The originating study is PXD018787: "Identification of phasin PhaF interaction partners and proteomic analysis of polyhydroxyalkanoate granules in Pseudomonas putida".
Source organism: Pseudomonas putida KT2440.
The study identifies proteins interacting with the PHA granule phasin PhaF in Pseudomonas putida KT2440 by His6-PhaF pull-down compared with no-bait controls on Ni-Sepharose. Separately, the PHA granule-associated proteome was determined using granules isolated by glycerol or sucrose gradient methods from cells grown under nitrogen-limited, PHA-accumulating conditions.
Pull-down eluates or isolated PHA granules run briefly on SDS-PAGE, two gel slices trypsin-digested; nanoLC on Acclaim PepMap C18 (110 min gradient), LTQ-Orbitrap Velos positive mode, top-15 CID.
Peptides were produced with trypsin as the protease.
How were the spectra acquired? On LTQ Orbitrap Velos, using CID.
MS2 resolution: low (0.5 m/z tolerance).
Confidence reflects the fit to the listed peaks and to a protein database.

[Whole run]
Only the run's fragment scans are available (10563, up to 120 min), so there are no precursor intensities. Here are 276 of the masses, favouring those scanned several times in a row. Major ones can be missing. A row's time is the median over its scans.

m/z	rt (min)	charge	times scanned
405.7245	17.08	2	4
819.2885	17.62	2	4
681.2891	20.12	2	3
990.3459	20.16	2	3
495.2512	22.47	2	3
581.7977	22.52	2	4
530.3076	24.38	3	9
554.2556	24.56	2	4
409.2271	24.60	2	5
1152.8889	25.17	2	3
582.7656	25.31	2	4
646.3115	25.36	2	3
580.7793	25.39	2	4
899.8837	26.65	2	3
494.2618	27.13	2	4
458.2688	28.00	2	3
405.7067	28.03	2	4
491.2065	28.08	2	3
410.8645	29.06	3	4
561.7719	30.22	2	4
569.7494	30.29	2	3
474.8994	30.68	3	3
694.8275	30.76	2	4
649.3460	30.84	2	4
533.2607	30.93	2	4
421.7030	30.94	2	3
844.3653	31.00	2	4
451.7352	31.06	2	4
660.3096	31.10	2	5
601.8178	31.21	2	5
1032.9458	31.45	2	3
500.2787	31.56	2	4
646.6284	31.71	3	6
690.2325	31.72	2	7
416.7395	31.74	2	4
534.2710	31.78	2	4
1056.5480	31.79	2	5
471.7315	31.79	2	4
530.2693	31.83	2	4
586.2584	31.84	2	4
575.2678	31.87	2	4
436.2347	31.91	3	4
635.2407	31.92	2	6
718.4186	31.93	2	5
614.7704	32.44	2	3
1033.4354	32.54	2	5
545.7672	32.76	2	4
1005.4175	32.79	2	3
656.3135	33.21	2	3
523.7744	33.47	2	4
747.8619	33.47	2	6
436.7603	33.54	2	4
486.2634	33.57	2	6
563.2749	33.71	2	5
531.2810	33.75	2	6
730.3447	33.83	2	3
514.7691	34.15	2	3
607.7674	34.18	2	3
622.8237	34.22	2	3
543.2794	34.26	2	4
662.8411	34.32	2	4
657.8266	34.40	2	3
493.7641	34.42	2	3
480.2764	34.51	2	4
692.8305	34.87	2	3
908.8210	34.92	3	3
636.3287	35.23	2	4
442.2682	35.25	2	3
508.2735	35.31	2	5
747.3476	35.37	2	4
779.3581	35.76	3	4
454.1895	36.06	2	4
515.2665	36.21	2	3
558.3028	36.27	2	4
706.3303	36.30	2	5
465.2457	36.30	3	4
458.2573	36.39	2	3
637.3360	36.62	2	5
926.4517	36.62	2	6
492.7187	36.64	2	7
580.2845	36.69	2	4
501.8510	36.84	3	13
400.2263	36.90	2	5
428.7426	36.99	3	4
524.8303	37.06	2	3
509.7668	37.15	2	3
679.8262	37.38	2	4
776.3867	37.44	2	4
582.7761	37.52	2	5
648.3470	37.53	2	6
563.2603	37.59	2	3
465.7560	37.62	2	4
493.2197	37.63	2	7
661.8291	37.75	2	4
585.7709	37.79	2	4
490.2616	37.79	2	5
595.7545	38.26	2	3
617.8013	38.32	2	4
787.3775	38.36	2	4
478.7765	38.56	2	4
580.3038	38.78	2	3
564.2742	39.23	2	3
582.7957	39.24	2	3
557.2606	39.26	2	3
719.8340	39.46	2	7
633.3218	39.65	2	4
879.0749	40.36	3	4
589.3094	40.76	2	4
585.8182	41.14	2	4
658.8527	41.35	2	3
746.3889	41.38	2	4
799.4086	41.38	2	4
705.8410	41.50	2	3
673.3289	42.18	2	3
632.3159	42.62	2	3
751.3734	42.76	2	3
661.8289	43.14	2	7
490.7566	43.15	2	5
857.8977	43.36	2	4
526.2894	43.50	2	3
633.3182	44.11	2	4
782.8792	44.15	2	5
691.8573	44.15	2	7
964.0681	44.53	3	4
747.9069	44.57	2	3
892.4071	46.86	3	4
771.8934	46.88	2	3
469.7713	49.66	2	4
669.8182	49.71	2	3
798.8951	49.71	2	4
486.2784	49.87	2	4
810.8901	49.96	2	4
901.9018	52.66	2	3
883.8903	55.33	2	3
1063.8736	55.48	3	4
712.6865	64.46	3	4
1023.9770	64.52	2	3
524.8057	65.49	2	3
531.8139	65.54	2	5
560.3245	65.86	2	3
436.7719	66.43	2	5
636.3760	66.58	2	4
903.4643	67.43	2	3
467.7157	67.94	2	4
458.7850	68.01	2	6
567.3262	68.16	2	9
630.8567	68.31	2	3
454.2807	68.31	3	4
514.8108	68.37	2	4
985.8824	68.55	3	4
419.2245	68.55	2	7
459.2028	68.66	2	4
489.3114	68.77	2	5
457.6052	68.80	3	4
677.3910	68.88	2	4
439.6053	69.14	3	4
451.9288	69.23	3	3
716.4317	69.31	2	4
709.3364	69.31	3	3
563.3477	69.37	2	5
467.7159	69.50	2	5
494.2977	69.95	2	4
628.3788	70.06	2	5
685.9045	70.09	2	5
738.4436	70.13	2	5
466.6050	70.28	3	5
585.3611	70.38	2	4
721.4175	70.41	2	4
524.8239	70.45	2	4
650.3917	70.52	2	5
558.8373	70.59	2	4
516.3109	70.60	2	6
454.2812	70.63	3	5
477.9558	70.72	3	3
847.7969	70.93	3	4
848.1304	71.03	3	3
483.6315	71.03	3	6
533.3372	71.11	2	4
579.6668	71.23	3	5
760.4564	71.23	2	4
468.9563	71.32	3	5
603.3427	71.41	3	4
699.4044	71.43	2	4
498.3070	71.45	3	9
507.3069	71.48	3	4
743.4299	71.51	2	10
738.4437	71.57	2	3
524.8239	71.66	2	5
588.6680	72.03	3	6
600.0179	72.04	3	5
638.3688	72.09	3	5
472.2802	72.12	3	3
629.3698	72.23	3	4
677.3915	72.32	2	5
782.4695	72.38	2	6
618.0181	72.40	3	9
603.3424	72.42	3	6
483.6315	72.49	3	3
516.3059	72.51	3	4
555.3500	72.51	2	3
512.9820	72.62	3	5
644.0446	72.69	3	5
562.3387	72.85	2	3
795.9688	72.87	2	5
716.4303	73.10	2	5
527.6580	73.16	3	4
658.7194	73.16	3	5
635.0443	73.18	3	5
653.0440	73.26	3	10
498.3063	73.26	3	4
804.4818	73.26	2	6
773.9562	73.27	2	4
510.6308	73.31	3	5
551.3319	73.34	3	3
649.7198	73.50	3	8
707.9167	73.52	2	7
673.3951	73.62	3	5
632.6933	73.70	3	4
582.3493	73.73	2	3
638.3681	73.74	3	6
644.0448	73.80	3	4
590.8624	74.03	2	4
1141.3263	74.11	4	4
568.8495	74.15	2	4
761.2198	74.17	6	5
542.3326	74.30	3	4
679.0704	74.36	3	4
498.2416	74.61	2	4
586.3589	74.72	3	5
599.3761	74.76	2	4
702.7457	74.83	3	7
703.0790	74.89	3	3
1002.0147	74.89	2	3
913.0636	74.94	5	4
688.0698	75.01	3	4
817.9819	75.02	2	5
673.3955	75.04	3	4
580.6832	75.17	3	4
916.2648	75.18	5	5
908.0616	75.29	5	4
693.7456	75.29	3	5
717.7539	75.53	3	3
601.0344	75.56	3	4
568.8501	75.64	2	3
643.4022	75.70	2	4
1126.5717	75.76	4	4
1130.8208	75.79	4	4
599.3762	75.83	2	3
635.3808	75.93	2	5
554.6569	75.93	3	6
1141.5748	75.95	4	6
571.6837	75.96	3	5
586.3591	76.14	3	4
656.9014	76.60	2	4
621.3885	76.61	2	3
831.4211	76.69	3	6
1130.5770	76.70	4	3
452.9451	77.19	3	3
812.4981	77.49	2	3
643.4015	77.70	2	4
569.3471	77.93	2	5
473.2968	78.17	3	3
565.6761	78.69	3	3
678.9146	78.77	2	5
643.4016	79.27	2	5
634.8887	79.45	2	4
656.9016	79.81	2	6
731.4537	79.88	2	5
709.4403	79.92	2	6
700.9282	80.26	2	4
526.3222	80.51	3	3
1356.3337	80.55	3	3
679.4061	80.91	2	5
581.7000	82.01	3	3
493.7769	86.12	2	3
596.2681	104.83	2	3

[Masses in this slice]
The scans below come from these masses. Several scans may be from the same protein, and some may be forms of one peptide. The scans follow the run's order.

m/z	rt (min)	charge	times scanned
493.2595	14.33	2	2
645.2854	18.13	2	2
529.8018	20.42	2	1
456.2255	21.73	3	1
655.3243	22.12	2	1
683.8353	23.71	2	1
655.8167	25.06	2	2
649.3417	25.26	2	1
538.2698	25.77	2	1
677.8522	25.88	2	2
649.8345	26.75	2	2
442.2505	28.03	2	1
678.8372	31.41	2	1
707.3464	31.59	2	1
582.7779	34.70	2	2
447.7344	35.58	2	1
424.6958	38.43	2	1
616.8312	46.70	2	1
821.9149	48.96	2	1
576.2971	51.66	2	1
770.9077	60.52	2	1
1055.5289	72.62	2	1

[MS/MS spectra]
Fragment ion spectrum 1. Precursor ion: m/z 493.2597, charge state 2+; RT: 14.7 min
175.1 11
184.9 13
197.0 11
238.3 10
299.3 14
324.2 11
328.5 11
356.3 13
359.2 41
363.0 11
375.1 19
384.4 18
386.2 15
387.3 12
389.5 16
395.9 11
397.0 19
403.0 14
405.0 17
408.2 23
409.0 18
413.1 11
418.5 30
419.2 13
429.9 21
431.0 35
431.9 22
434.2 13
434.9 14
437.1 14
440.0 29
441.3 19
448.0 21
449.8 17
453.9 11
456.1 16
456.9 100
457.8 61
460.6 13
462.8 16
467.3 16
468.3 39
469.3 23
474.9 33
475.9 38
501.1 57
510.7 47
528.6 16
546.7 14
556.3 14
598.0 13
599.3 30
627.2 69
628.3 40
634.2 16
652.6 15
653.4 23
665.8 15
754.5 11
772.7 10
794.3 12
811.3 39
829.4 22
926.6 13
Plausible peptides:
- RGAAEAAPSR (very high, 99%)
From: Motility protein fimV (fimV, Q88LE1)
Explained peaks:
175.1 y1
197.0 b2-NH3
356.3 b4
359.2 y3
413.1 y4-NH3
501.1 y5
556.3 b6
627.2 b7
794.3 b9-NH3
811.3 b9
829.4 y9

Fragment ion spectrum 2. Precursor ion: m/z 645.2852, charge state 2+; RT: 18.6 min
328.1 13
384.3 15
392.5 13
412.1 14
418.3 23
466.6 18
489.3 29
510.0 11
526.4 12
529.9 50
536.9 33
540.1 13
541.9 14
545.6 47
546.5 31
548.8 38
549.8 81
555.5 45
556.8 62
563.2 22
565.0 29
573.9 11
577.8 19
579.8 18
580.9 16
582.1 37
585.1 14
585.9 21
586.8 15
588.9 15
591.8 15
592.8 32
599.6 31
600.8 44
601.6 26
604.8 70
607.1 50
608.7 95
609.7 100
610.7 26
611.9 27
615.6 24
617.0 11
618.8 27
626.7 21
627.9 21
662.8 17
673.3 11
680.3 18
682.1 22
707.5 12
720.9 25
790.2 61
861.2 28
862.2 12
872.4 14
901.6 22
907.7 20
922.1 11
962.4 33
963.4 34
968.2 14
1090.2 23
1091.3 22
Plausible peptides:
- AQQTADE(+57.02)ANER (low, 60%)
- AQQTAD(+57.02)EANER (very low, 15%)
The fragments leave the site open.
From: Major outer membrane lipoprotein (oprI, Q88KG8), if the peptide is right
Explained peaks (first sequence):
328.1 b3
412.1 b4-NH3
418.3 y3
489.3 y4
545.6 y9(2+)
609.7 y10(2+)
790.2 y6
861.2 y7
862.2 y7 13C
872.4 b8
962.4 y8

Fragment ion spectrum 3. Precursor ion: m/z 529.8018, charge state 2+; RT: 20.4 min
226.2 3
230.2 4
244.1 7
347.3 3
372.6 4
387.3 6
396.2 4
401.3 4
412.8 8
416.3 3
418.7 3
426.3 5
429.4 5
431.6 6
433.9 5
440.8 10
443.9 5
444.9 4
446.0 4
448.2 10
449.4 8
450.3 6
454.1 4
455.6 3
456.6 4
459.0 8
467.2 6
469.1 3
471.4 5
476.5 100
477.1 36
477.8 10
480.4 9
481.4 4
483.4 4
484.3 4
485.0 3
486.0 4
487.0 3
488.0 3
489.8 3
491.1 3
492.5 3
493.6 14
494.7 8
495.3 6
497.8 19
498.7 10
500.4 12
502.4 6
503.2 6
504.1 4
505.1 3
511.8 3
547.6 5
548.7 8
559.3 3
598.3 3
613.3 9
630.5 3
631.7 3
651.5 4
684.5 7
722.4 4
Plausible peptides:
- VAGM(+15.99)AIAGKPK (high, 90%)
From: NADH-quinone oxidoreductase subunit I (nuoI, Q88FH0)
Explained peaks:
244.1 y2
347.3 a4
429.4 y4
480.4 y10(2+)
500.4 y5
559.3 b6
613.3 y6
684.5 y7

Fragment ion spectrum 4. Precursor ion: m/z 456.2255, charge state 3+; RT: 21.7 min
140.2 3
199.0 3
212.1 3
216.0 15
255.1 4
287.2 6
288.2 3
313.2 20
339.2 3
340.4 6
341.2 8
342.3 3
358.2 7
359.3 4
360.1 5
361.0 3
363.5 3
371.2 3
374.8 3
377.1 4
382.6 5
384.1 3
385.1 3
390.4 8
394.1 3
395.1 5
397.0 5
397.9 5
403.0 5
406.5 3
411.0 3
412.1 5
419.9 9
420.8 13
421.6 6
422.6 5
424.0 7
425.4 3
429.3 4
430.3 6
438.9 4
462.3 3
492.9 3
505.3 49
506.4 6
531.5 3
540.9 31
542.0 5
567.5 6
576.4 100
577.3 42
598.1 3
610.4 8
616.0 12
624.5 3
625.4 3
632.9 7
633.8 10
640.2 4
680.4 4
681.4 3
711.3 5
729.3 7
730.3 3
Plausible peptides:
- TNAATEVGAH(+57.02)GGPK (moderate, 65%)
From: Outer membrane protein H1 (oprH, Q88NM2), if the peptide is right
Explained peaks:
216.0 b2
287.2 b3
390.4 y8(2+)
505.3 y10(2+) or b10(2+)
540.9 y11(2+)
576.4 y12(2+)
633.8 y13(2+)
680.4 y7

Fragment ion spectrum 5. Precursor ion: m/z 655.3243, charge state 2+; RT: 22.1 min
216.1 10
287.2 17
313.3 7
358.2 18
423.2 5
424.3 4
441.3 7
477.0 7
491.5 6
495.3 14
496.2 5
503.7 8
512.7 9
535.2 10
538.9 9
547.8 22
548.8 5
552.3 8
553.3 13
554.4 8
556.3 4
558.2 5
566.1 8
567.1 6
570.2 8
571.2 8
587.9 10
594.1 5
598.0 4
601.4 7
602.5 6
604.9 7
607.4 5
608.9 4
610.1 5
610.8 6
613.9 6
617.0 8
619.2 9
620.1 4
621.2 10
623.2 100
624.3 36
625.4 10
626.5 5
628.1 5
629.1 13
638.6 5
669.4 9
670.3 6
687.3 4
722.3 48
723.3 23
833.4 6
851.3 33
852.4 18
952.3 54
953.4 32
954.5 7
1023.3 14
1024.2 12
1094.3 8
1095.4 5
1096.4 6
Plausible peptides:
- TNAATEVGAHGGPK (very high, 99%)
From: Outer membrane protein H1 (oprH, Q88NM2)
Explained peaks:
216.1 b2
287.2 b3
358.2 y4 or b4
441.3 b5-H2O
495.3 y5
496.2 y5 13C
512.7 y11(2+)
538.9 y12-H2O(2+)
547.8 y12(2+)
566.1 y6
570.2 b6-H2O
587.9 b6
623.2 y7
624.3 y7 13C
669.4 b7-H2O
687.3 b7
722.3 y8
723.3 y8 13C
833.4 y9-H2O
851.3 y9
852.4 y9 13C
952.3 y10 or b10
1023.3 y11
1094.3 y12
1095.4 y12 13C

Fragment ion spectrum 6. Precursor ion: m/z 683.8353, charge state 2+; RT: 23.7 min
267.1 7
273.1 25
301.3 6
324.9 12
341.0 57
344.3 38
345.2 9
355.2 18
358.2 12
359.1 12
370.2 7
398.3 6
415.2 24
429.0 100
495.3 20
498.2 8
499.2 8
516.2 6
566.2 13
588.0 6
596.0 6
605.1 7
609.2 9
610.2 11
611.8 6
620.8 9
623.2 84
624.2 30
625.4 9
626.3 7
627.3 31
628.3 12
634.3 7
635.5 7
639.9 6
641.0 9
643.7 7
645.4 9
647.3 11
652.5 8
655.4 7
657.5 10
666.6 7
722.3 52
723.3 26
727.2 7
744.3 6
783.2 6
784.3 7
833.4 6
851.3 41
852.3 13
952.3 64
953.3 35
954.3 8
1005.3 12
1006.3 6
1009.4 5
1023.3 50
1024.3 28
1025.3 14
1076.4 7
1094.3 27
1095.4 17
Relative to scan 5, the neutral mass is about 57.02 Da heavier. The peaks in common include scan 5's y5, y6, y7, y8, y9, y11 and y12. Moved by the same mass: that scan's b2 to 273.1, b3 to 344.3, b6 to 645.4, b7 to 744.3.
Plausible peptides:
- (+57.02)-TNAATEVGAHGGPK (moderate, 75%)
From: Outer membrane protein H1 (oprH, Q88NM2), if the peptide is right
Explained peaks:
273.1 b2
301.3 y3
344.3 b3
358.2 y4
398.3 b4-NH3
415.2 b4
495.3 y5
498.2 b5-H2O
516.2 b5
566.2 y6
623.2 y7
624.2 y7 13C
627.3 b6-H2O
645.4 b6
722.3 y8
723.3 y8 13C
727.2 b7-NH3
744.3 b7
783.2 b8-H2O
784.3 b8-NH3
833.4 y9-H2O
851.3 y9
852.3 y9 13C
952.3 y10
953.3 y10 13C
1009.4 b10
1023.3 y11
1024.3 y11 13C
1076.4 y12-H2O
1094.3 y12
1095.4 y12 13C

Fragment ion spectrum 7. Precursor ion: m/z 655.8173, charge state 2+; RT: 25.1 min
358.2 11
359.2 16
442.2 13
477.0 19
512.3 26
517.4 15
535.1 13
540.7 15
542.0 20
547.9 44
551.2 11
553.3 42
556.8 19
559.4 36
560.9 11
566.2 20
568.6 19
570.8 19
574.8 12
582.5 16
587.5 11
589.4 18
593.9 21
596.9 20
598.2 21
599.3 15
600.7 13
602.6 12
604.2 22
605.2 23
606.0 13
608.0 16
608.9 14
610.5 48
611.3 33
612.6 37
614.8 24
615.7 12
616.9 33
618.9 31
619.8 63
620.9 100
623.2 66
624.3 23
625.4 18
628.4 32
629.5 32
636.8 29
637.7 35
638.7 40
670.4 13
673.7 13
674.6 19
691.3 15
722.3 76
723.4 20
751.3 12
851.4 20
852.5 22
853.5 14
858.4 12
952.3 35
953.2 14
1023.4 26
Relative to scan 5, this peptide measures about 0.99 Da heavier. Shared peaks include scan 5's y6, y7, y8, y9, y11, y11(2+) and y12(2+).
Plausible peptides:
- TN(+0.98)AATEVGAHGGPK (very high, 99%)
From: Outer membrane protein H1 (oprH, Q88NM2)
Explained peaks:
358.2 y4
359.2 b4
442.2 b5-H2O
512.3 y11(2+)
547.9 y12(2+)
566.2 y6
605.2 y13(2+) or y7-H2O
623.2 y7
624.3 y7 13C
722.3 y8
723.4 y8 13C
851.4 y9
952.3 y10
1023.4 y11

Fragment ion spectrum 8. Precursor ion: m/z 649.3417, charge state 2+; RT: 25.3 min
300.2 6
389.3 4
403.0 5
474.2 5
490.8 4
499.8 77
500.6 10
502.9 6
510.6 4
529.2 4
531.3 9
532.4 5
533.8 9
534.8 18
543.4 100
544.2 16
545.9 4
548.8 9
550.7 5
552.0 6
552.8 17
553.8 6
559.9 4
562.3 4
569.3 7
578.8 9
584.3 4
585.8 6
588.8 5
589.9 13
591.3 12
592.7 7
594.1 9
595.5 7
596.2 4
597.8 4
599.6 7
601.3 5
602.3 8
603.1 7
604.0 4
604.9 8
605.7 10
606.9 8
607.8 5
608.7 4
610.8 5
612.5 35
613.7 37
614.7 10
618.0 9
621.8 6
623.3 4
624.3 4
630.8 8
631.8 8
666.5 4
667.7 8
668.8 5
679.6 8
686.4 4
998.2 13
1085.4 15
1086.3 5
Plausible peptides:
- LVSPGNQAGAGQAK (very high, 99%)
From: Motility protein fimV (fimV, Q88LE1)
Explained peaks:
300.2 b3
403.0 y4
474.2 y5
499.8 y11(2+)
531.3 y6
543.4 y12(2+)
602.3 y7
998.2 y11
1085.4 y12
1086.3 y12 13C

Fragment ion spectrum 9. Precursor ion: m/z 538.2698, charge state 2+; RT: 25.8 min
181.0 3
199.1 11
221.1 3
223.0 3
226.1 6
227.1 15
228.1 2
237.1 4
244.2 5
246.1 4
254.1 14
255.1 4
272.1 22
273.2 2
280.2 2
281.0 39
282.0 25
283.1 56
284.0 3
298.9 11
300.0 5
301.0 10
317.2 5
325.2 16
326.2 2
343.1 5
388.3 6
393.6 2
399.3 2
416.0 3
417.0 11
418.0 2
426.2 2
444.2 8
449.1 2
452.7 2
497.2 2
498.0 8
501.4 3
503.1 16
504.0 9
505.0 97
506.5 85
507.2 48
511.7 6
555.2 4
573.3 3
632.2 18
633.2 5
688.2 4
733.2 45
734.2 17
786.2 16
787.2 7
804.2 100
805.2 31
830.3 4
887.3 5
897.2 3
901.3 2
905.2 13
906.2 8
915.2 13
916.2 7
Plausible peptides:
- (+57.02)-LTATEDAAAR (moderate, 65%)
From: Major outer membrane lipoprotein (oprI, Q88KG8), if the peptide is right
Explained peaks:
244.2 a2
246.1 y2
254.1 b2-H2O
272.1 b2
298.9 y3-H2O
317.2 y3
325.2 b3-H2O
343.1 b3
388.3 y4
426.2 b4-H2O
444.2 b4
503.1 y5
555.2 b5-H2O
573.3 b5
632.2 y6
633.2 y6 13C
688.2 b6
733.2 y7
734.2 y7 13C
786.2 y8-H2O
804.2 y8
805.2 y8 13C
830.3 b8
887.3 y9-H2O
901.3 b9
905.2 y9
906.2 y9 13C

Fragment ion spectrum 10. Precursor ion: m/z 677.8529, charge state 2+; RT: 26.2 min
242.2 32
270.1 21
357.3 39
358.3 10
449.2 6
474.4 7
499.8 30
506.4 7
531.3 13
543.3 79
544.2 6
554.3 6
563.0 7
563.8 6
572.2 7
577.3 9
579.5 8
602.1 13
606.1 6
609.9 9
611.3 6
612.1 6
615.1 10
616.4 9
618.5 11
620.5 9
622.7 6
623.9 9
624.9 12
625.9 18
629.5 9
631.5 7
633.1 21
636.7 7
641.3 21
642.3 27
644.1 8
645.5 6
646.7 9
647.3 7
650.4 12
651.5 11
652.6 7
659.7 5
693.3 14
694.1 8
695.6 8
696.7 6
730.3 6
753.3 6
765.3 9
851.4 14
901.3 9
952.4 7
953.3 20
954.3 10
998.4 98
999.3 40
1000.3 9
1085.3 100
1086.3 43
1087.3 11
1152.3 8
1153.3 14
Relative to scan 8, this peptide measures about 57.02 Da heavier. Recurring here: that scan's y5, y6, y7, y11, y11(2+), y12 and y12(2+). Shifted by that mass: scan 8's b3 to 357.3.
Plausible peptides:
- (+57.02)-LVSPGNQAGAGQAK (moderate, 65%)
From: Motility protein fimV (fimV, Q88LE1), if the peptide is right
Explained peaks:
242.2 a2
270.1 b2
357.3 b3
358.3 b3 13C
474.4 y5
499.8 y11(2+)
531.3 y6
543.3 y12(2+)
602.1 y7
730.3 y8
753.3 b7
901.3 y10
952.4 b10
998.4 y11
999.3 y11 13C
1085.3 y12
1086.3 y12 13C

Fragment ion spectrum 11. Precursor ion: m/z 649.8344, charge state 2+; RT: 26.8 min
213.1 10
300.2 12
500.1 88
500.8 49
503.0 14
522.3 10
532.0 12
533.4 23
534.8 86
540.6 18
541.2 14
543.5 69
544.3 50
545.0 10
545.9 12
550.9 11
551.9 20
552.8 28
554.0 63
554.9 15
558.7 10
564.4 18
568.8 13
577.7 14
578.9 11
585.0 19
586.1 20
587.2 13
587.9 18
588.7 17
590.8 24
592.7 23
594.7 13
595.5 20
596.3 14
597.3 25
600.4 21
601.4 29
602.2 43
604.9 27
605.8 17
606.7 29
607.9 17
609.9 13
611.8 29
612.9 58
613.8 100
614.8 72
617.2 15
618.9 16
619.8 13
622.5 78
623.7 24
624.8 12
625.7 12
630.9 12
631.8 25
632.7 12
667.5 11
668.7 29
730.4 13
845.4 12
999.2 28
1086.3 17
Plausible peptides:
- LVSPGN(+0.98)QAGAGQAK (low, 45%)
From: Motility protein fimV (fimV, Q88LE1), if the peptide is right
Explained peaks:
213.1 b2
300.2 b3
500.1 y11(2+)
541.2 a6
602.2 y7
730.4 y8
845.4 y9

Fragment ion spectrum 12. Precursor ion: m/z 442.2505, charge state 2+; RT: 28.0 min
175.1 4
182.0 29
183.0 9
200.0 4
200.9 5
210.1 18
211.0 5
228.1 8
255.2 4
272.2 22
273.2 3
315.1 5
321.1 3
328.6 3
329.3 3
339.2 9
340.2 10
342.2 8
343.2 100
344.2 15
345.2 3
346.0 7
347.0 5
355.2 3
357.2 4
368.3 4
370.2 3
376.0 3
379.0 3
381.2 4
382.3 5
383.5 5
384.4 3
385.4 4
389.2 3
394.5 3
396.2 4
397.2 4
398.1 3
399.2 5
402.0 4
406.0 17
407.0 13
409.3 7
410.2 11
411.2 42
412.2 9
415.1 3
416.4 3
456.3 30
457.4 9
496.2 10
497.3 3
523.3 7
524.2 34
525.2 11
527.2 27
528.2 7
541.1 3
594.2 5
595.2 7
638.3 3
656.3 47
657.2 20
Plausible peptides:
- QVEAIAPR (very high, 99%)
From: 3-oxoacyl-(Acyl-carrier-protein) reductase (PP_0581, Q88QB3)
Explained peaks:
175.1 y1
200.0 a2
210.1 b2-H2O
228.1 b2
255.2 y2-NH3
272.2 y2
339.2 b3-H2O
340.2 b3-NH3
343.2 y3
357.2 b3
410.2 b4-H2O
411.2 b4-NH3
412.2 b4-NH3 13C
456.3 y4
457.4 y4 13C
523.3 b5-H2O
524.2 b5-NH3
525.2 b5-NH3 13C
527.2 y5
528.2 y5 13C
656.3 y6
657.2 y6 13C

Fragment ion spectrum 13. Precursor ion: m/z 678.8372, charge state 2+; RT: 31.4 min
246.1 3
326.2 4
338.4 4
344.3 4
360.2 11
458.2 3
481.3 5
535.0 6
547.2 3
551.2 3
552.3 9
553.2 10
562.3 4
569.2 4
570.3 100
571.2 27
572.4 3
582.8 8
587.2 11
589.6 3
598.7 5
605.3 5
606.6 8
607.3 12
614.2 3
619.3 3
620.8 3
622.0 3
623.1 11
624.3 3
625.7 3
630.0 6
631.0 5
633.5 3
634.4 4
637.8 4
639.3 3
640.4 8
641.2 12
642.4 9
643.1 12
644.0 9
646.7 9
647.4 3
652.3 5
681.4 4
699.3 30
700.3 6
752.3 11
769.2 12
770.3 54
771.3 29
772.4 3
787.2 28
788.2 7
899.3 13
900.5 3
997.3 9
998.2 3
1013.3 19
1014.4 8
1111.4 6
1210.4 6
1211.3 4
Plausible peptides:
- GSAQNEAEPINVK (very high, 99%)
From: NADH-quinone oxidoreductase subunit I (nuoI, Q88FH0)
Explained peaks:
246.1 y2
326.2 b4-H2O
360.2 y3
458.2 b5
552.3 y5-H2O
553.2 y5-NH3
569.2 b6-H2O
570.3 y5
587.2 b6
607.3 y11(2+)
641.2 b7-NH3 or y12-H2O(2+)
681.4 y6-H2O
699.3 y6
700.3 y6 13C
752.3 y7-H2O
769.2 b8-H2O
770.3 y7
771.3 y7 13C
787.2 b8
788.2 b8 13C
899.3 y8
900.5 y8 13C
997.3 b10
998.2 b10 13C
1013.3 y9
1014.4 y9 13C
1111.4 b11
1210.4 b12
1211.3 b12 13C

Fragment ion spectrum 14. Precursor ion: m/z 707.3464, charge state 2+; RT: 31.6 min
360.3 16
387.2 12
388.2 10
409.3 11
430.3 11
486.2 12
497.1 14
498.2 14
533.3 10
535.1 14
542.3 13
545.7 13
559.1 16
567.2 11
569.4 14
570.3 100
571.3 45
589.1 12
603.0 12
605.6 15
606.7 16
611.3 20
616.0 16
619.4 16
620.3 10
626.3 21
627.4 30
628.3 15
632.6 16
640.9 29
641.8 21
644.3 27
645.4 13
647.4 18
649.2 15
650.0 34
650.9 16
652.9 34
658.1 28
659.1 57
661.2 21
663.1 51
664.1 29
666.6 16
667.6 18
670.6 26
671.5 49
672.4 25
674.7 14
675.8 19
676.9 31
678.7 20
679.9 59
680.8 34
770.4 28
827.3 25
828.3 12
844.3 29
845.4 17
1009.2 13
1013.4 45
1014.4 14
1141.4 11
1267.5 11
Plausible peptides: none found

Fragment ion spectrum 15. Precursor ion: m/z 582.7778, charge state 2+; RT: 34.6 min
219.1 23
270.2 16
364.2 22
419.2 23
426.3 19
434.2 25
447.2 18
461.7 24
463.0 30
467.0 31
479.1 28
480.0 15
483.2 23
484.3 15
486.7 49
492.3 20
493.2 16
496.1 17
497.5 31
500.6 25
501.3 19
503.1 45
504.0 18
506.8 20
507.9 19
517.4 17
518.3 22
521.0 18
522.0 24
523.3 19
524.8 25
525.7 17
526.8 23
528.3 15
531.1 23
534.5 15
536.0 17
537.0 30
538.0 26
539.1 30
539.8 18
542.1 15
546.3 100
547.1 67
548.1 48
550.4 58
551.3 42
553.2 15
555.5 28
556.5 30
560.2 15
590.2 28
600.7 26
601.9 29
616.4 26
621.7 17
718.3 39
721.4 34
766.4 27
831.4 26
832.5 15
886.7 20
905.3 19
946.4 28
Plausible peptides:
- M(+15.99)ADLQSQLDK (high, 90%)
From: Motility protein fimV (fimV, Q88LE1)
Explained peaks:
219.1 b2
419.2 a4
447.2 b4
503.1 y4
504.0 y4 13C
590.2 y5
718.3 y6
831.4 y7
832.5 y7 13C
946.4 y8

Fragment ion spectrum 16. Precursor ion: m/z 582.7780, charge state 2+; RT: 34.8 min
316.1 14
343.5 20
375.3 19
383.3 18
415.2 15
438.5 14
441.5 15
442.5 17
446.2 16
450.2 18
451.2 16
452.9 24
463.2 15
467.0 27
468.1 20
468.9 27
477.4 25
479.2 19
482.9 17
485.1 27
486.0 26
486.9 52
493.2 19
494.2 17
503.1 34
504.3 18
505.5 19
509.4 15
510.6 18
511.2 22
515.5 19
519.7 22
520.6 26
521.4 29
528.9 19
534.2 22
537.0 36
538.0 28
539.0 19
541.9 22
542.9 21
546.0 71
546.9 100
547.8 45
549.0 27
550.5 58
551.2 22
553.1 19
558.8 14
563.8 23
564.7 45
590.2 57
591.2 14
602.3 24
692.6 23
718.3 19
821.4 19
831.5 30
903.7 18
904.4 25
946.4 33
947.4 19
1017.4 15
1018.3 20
The same precursor as scan 15 and at about the same time. Shared peaks include scan 15's y4, y5, y6, y7 and y8.
Plausible peptides:
- M(+15.99)ADLQSQLDK (very high, 99%)
From: Motility protein fimV (fimV, Q88LE1)
Explained peaks:
316.1 b3-H2O
375.3 y3
503.1 y4
509.4 y9(2+)
590.2 y5
591.2 y5 13C
718.3 y6
831.5 y7
946.4 y8
947.4 y8 13C
1017.4 y9
1018.3 b9

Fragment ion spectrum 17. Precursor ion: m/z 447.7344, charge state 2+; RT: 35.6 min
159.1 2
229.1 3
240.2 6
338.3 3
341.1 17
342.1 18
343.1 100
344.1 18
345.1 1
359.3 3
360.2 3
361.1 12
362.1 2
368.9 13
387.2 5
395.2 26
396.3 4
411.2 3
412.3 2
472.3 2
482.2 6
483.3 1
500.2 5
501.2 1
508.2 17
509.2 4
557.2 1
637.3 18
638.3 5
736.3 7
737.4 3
Plausible peptides:
- ASVELGYR (very high, 99%)
From: Outer membrane protein H1 (oprH, Q88NM2)
Explained peaks:
240.2 b3-H2O
338.3 y2
359.3 a4
368.9 y6(2+)
387.2 b4
395.2 y3
396.3 y3 13C
482.2 b5-H2O
500.2 b5
501.2 b5 13C
508.2 y4
509.2 y4 13C
557.2 b6
637.3 y5
638.3 y5 13C
736.3 y6
737.4 y6 13C

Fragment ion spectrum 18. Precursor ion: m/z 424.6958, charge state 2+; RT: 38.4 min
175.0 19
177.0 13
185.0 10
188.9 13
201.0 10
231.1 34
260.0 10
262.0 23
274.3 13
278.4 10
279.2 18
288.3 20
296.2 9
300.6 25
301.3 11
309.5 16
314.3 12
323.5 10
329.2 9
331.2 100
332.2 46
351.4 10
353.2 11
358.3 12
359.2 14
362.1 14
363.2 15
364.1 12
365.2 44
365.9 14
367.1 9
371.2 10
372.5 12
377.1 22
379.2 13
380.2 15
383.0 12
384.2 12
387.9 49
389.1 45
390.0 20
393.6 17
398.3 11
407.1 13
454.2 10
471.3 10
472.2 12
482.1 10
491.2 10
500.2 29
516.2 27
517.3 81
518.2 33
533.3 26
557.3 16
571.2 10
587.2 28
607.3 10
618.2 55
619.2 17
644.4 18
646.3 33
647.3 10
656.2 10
Plausible peptides:
- DDTWGVR (very high, 99%)
From: Outer membrane protein H1 (oprH, Q88NM2)
Explained peaks:
175.0 y1
231.1 b2
274.3 y2
331.2 y3
500.2 b4-H2O or y4-NH3
517.3 y4
618.2 y5
619.2 y5 13C

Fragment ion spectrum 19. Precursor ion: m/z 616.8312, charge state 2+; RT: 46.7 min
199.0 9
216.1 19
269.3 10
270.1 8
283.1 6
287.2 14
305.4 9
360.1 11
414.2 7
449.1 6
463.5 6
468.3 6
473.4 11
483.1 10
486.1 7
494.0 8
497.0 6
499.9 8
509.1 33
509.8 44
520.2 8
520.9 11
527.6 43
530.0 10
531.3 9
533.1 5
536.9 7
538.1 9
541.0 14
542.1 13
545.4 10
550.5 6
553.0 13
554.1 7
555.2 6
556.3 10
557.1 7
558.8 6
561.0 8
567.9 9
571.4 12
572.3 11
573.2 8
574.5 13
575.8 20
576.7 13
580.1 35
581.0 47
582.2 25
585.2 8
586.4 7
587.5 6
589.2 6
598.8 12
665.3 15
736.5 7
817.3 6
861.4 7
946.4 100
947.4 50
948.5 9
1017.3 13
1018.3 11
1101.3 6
Plausible peptides:
- NTAPLAFNVTGK (low, 50%)
From: DUF748 domain-containing protein (PP_4704, Q88DW4), if the peptide is right
Explained peaks:
199.0 b2-NH3
216.1 b2
269.3 b3-H2O
287.2 b3 or y3-H2O
305.4 y3
509.8 y10(2+)
665.3 y6
736.5 y7
946.4 y9
947.4 y9 13C
1017.3 y10

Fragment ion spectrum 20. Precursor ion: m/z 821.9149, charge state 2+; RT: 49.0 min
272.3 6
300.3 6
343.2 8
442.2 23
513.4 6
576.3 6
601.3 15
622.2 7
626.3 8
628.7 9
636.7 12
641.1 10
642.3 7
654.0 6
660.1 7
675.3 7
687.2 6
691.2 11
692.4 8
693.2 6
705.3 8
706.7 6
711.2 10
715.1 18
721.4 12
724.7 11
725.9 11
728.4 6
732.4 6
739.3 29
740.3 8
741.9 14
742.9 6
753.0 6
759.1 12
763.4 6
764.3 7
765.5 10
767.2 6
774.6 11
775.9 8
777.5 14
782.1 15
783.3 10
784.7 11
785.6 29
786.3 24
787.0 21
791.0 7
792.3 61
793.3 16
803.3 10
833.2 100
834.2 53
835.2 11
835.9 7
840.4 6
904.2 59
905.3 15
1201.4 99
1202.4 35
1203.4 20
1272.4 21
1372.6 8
Plausible peptides:
- AAEVAPSLAPPEEFSK (high, 90%)
From: Motility protein fimV (fimV, Q88LE1)
Explained peaks:
442.2 b5
601.3 y11(2+)
622.2 y5-NH3
636.7 y12(2+)
711.2 a8
739.3 b8
740.3 b8 13C
741.9 y14-H2O(2+)
786.3 y15(2+)
792.3 b9-H2O
793.3 b9-H2O 13C
833.2 y7
834.2 y7 13C
904.2 y8
905.3 y8 13C
1201.4 y11
1202.4 y11 13C
1272.4 y12

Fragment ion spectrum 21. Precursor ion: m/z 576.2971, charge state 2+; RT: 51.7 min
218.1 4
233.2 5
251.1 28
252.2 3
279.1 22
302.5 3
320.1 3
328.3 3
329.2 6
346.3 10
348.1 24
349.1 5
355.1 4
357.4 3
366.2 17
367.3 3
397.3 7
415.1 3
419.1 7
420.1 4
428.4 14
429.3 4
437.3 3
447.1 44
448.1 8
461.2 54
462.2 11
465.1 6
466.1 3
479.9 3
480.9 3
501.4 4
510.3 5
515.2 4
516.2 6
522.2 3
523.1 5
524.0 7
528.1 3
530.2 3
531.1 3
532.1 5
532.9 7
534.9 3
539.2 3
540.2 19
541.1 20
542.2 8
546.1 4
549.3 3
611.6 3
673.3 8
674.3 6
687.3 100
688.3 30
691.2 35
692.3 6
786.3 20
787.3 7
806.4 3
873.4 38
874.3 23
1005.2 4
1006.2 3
Plausible peptides:
- DYSVLLDQAK (very high, 99%)
From: Motility protein fimV (fimV, Q88LE1)
Explained peaks:
218.1 y2
251.1 a2
279.1 b2
346.3 y3
348.1 b3-H2O
366.2 b3
367.3 b3 13C
428.4 y8-H2O(2+)
447.1 b4-H2O
448.1 b4-H2O 13C
461.2 y4
462.2 y4 13C
465.1 b4
673.3 b6-H2O
687.3 y6
688.3 y6 13C
691.2 b6
692.3 b6 13C
786.3 y7
787.3 y7 13C
806.4 b7
873.4 y8
874.3 y8 13C

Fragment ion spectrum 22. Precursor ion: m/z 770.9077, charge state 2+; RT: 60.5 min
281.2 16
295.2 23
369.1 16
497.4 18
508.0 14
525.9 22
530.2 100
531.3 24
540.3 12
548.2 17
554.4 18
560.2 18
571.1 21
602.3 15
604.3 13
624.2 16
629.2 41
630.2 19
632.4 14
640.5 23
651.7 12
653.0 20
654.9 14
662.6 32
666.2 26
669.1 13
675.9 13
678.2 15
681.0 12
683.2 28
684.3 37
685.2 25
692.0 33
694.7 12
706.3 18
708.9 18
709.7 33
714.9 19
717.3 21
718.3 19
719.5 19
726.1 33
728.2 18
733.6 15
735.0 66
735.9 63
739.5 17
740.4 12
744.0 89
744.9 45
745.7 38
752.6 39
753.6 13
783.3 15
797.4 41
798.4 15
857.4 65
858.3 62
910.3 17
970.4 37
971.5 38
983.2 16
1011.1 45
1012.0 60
Plausible peptides:
- DGADVLLLDVPQASK (high, 90%)
From: 3-oxoacyl-(Acyl-carrier-protein) reductase (PP_0581, Q88QB3)
Explained peaks:
530.2 y5
531.3 y5 13C
571.1 b6
629.2 y6
630.2 y6 13C
666.2 b7-H2O
684.3 b7
744.0 y7
744.9 y7 13C
797.4 b8
798.4 b8 13C
857.4 y8
970.4 y9

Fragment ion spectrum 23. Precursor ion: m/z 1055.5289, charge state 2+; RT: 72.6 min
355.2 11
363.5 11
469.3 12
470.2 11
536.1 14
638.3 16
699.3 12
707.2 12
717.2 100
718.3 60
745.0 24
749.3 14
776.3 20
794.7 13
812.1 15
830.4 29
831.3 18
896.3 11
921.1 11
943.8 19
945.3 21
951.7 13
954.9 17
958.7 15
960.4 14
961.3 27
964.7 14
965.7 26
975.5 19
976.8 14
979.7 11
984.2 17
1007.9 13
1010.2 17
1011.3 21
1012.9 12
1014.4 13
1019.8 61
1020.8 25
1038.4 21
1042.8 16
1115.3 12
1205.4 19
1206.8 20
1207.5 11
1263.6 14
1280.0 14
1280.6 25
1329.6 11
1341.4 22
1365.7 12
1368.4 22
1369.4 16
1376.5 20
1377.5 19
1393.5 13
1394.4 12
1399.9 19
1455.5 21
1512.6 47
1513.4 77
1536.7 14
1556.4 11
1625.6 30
Plausible peptides:
- QENLLGSYDLFLPVGDTTK (high, 90%)
From: Outer membrane protein H1 (oprH, Q88NM2)
Explained peaks:
638.3 b6-NH3
699.3 y7-H2O
717.2 y7
718.3 y7 13C
830.4 y8
831.3 y8 13C
960.4 y9-NH3
1115.3 b10-H2O
1205.4 y11
1280.6 b11
1368.4 y12
1369.4 y12 13C
1376.5 b12-NH3
1377.5 b12-NH3 13C
1393.5 b12
1394.4 b12 13C
1455.5 y13
1512.6 y14
1625.6 y15

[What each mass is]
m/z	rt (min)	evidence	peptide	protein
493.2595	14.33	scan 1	RGAAEAAPSR	fimV
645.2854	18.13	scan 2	AQQTADE(+57.02)ANER (uncertain)	oprI, if the peptide is right
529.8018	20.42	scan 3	VAGM(+15.99)AIAGKPK	nuoI
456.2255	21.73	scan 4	TNAATEVGAH(+57.02)GGPK (uncertain)	oprH, if the peptide is right
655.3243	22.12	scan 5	TNAATEVGAHGGPK	oprH
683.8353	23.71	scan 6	(+57.02)-TNAATEVGAHGGPK (uncertain)	oprH, if the peptide is right
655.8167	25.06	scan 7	TN(+0.98)AATEVGAHGGPK	oprH
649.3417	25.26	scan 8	LVSPGNQAGAGQAK	fimV
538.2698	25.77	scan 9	(+57.02)-LTATEDAAAR (uncertain)	oprI, if the peptide is right
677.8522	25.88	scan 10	(+57.02)-LVSPGNQAGAGQAK (uncertain)	fimV, if the peptide is right
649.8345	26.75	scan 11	LVSPGN(+0.98)QAGAGQAK (only a guess)	fimV, if the peptide is right
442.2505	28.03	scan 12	QVEAIAPR	3-oxoacyl-(Acyl-carrier-protein) reductase (Q88QB3)
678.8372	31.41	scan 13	GSAQNEAEPINVK	nuoI
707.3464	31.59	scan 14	not assigned	-
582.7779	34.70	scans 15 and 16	M(+15.99)ADLQSQLDK	fimV
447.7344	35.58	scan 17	ASVELGYR	oprH
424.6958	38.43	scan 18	DDTWGVR	oprH
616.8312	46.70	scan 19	NTAPLAFNVTGK (only a guess)	DUF748 domain-containing protein (Q88DW4), if the peptide is right
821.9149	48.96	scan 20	AAEVAPSLAPPEEFSK	fimV
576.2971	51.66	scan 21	DYSVLLDQAK	fimV
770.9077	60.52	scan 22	DGADVLLLDVPQASK	3-oxoacyl-(Acyl-carrier-protein) reductase (Q88QB3)
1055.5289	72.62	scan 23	QENLLGSYDLFLPVGDTTK	oprH

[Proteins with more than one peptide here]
- Scans 1, 8, 15, 16, 20 and 21: 5 peptides of Motility protein fimV (fimV, Q88LE1). These scans cover residues 54-69, 124-133, 249-258, 267-280 and 307-316 of its 911 residues. Scans 10 and 11 may belong here too.
- Scans 3 and 13: 2 peptides of NADH-quinone oxidoreductase subunit I (nuoI, Q88FH0). These scans cover residues 155-178 of its 182 residues.
- Scans 5, 7, 17, 18 and 23: 4 peptides of Outer membrane protein H1 (oprH, Q88NM2). These scans cover residues 62-68, 96-114, 157-164 and 168-181 of its 201 residues. Scans 4 and 6 may belong here too.
- Scans 12 and 22: 2 peptides of 3-oxoacyl-(Acyl-carrier-protein) reductase (PP_0581, Q88QB3). These scans cover residues 61-68 and 243-257 of its 457 residues.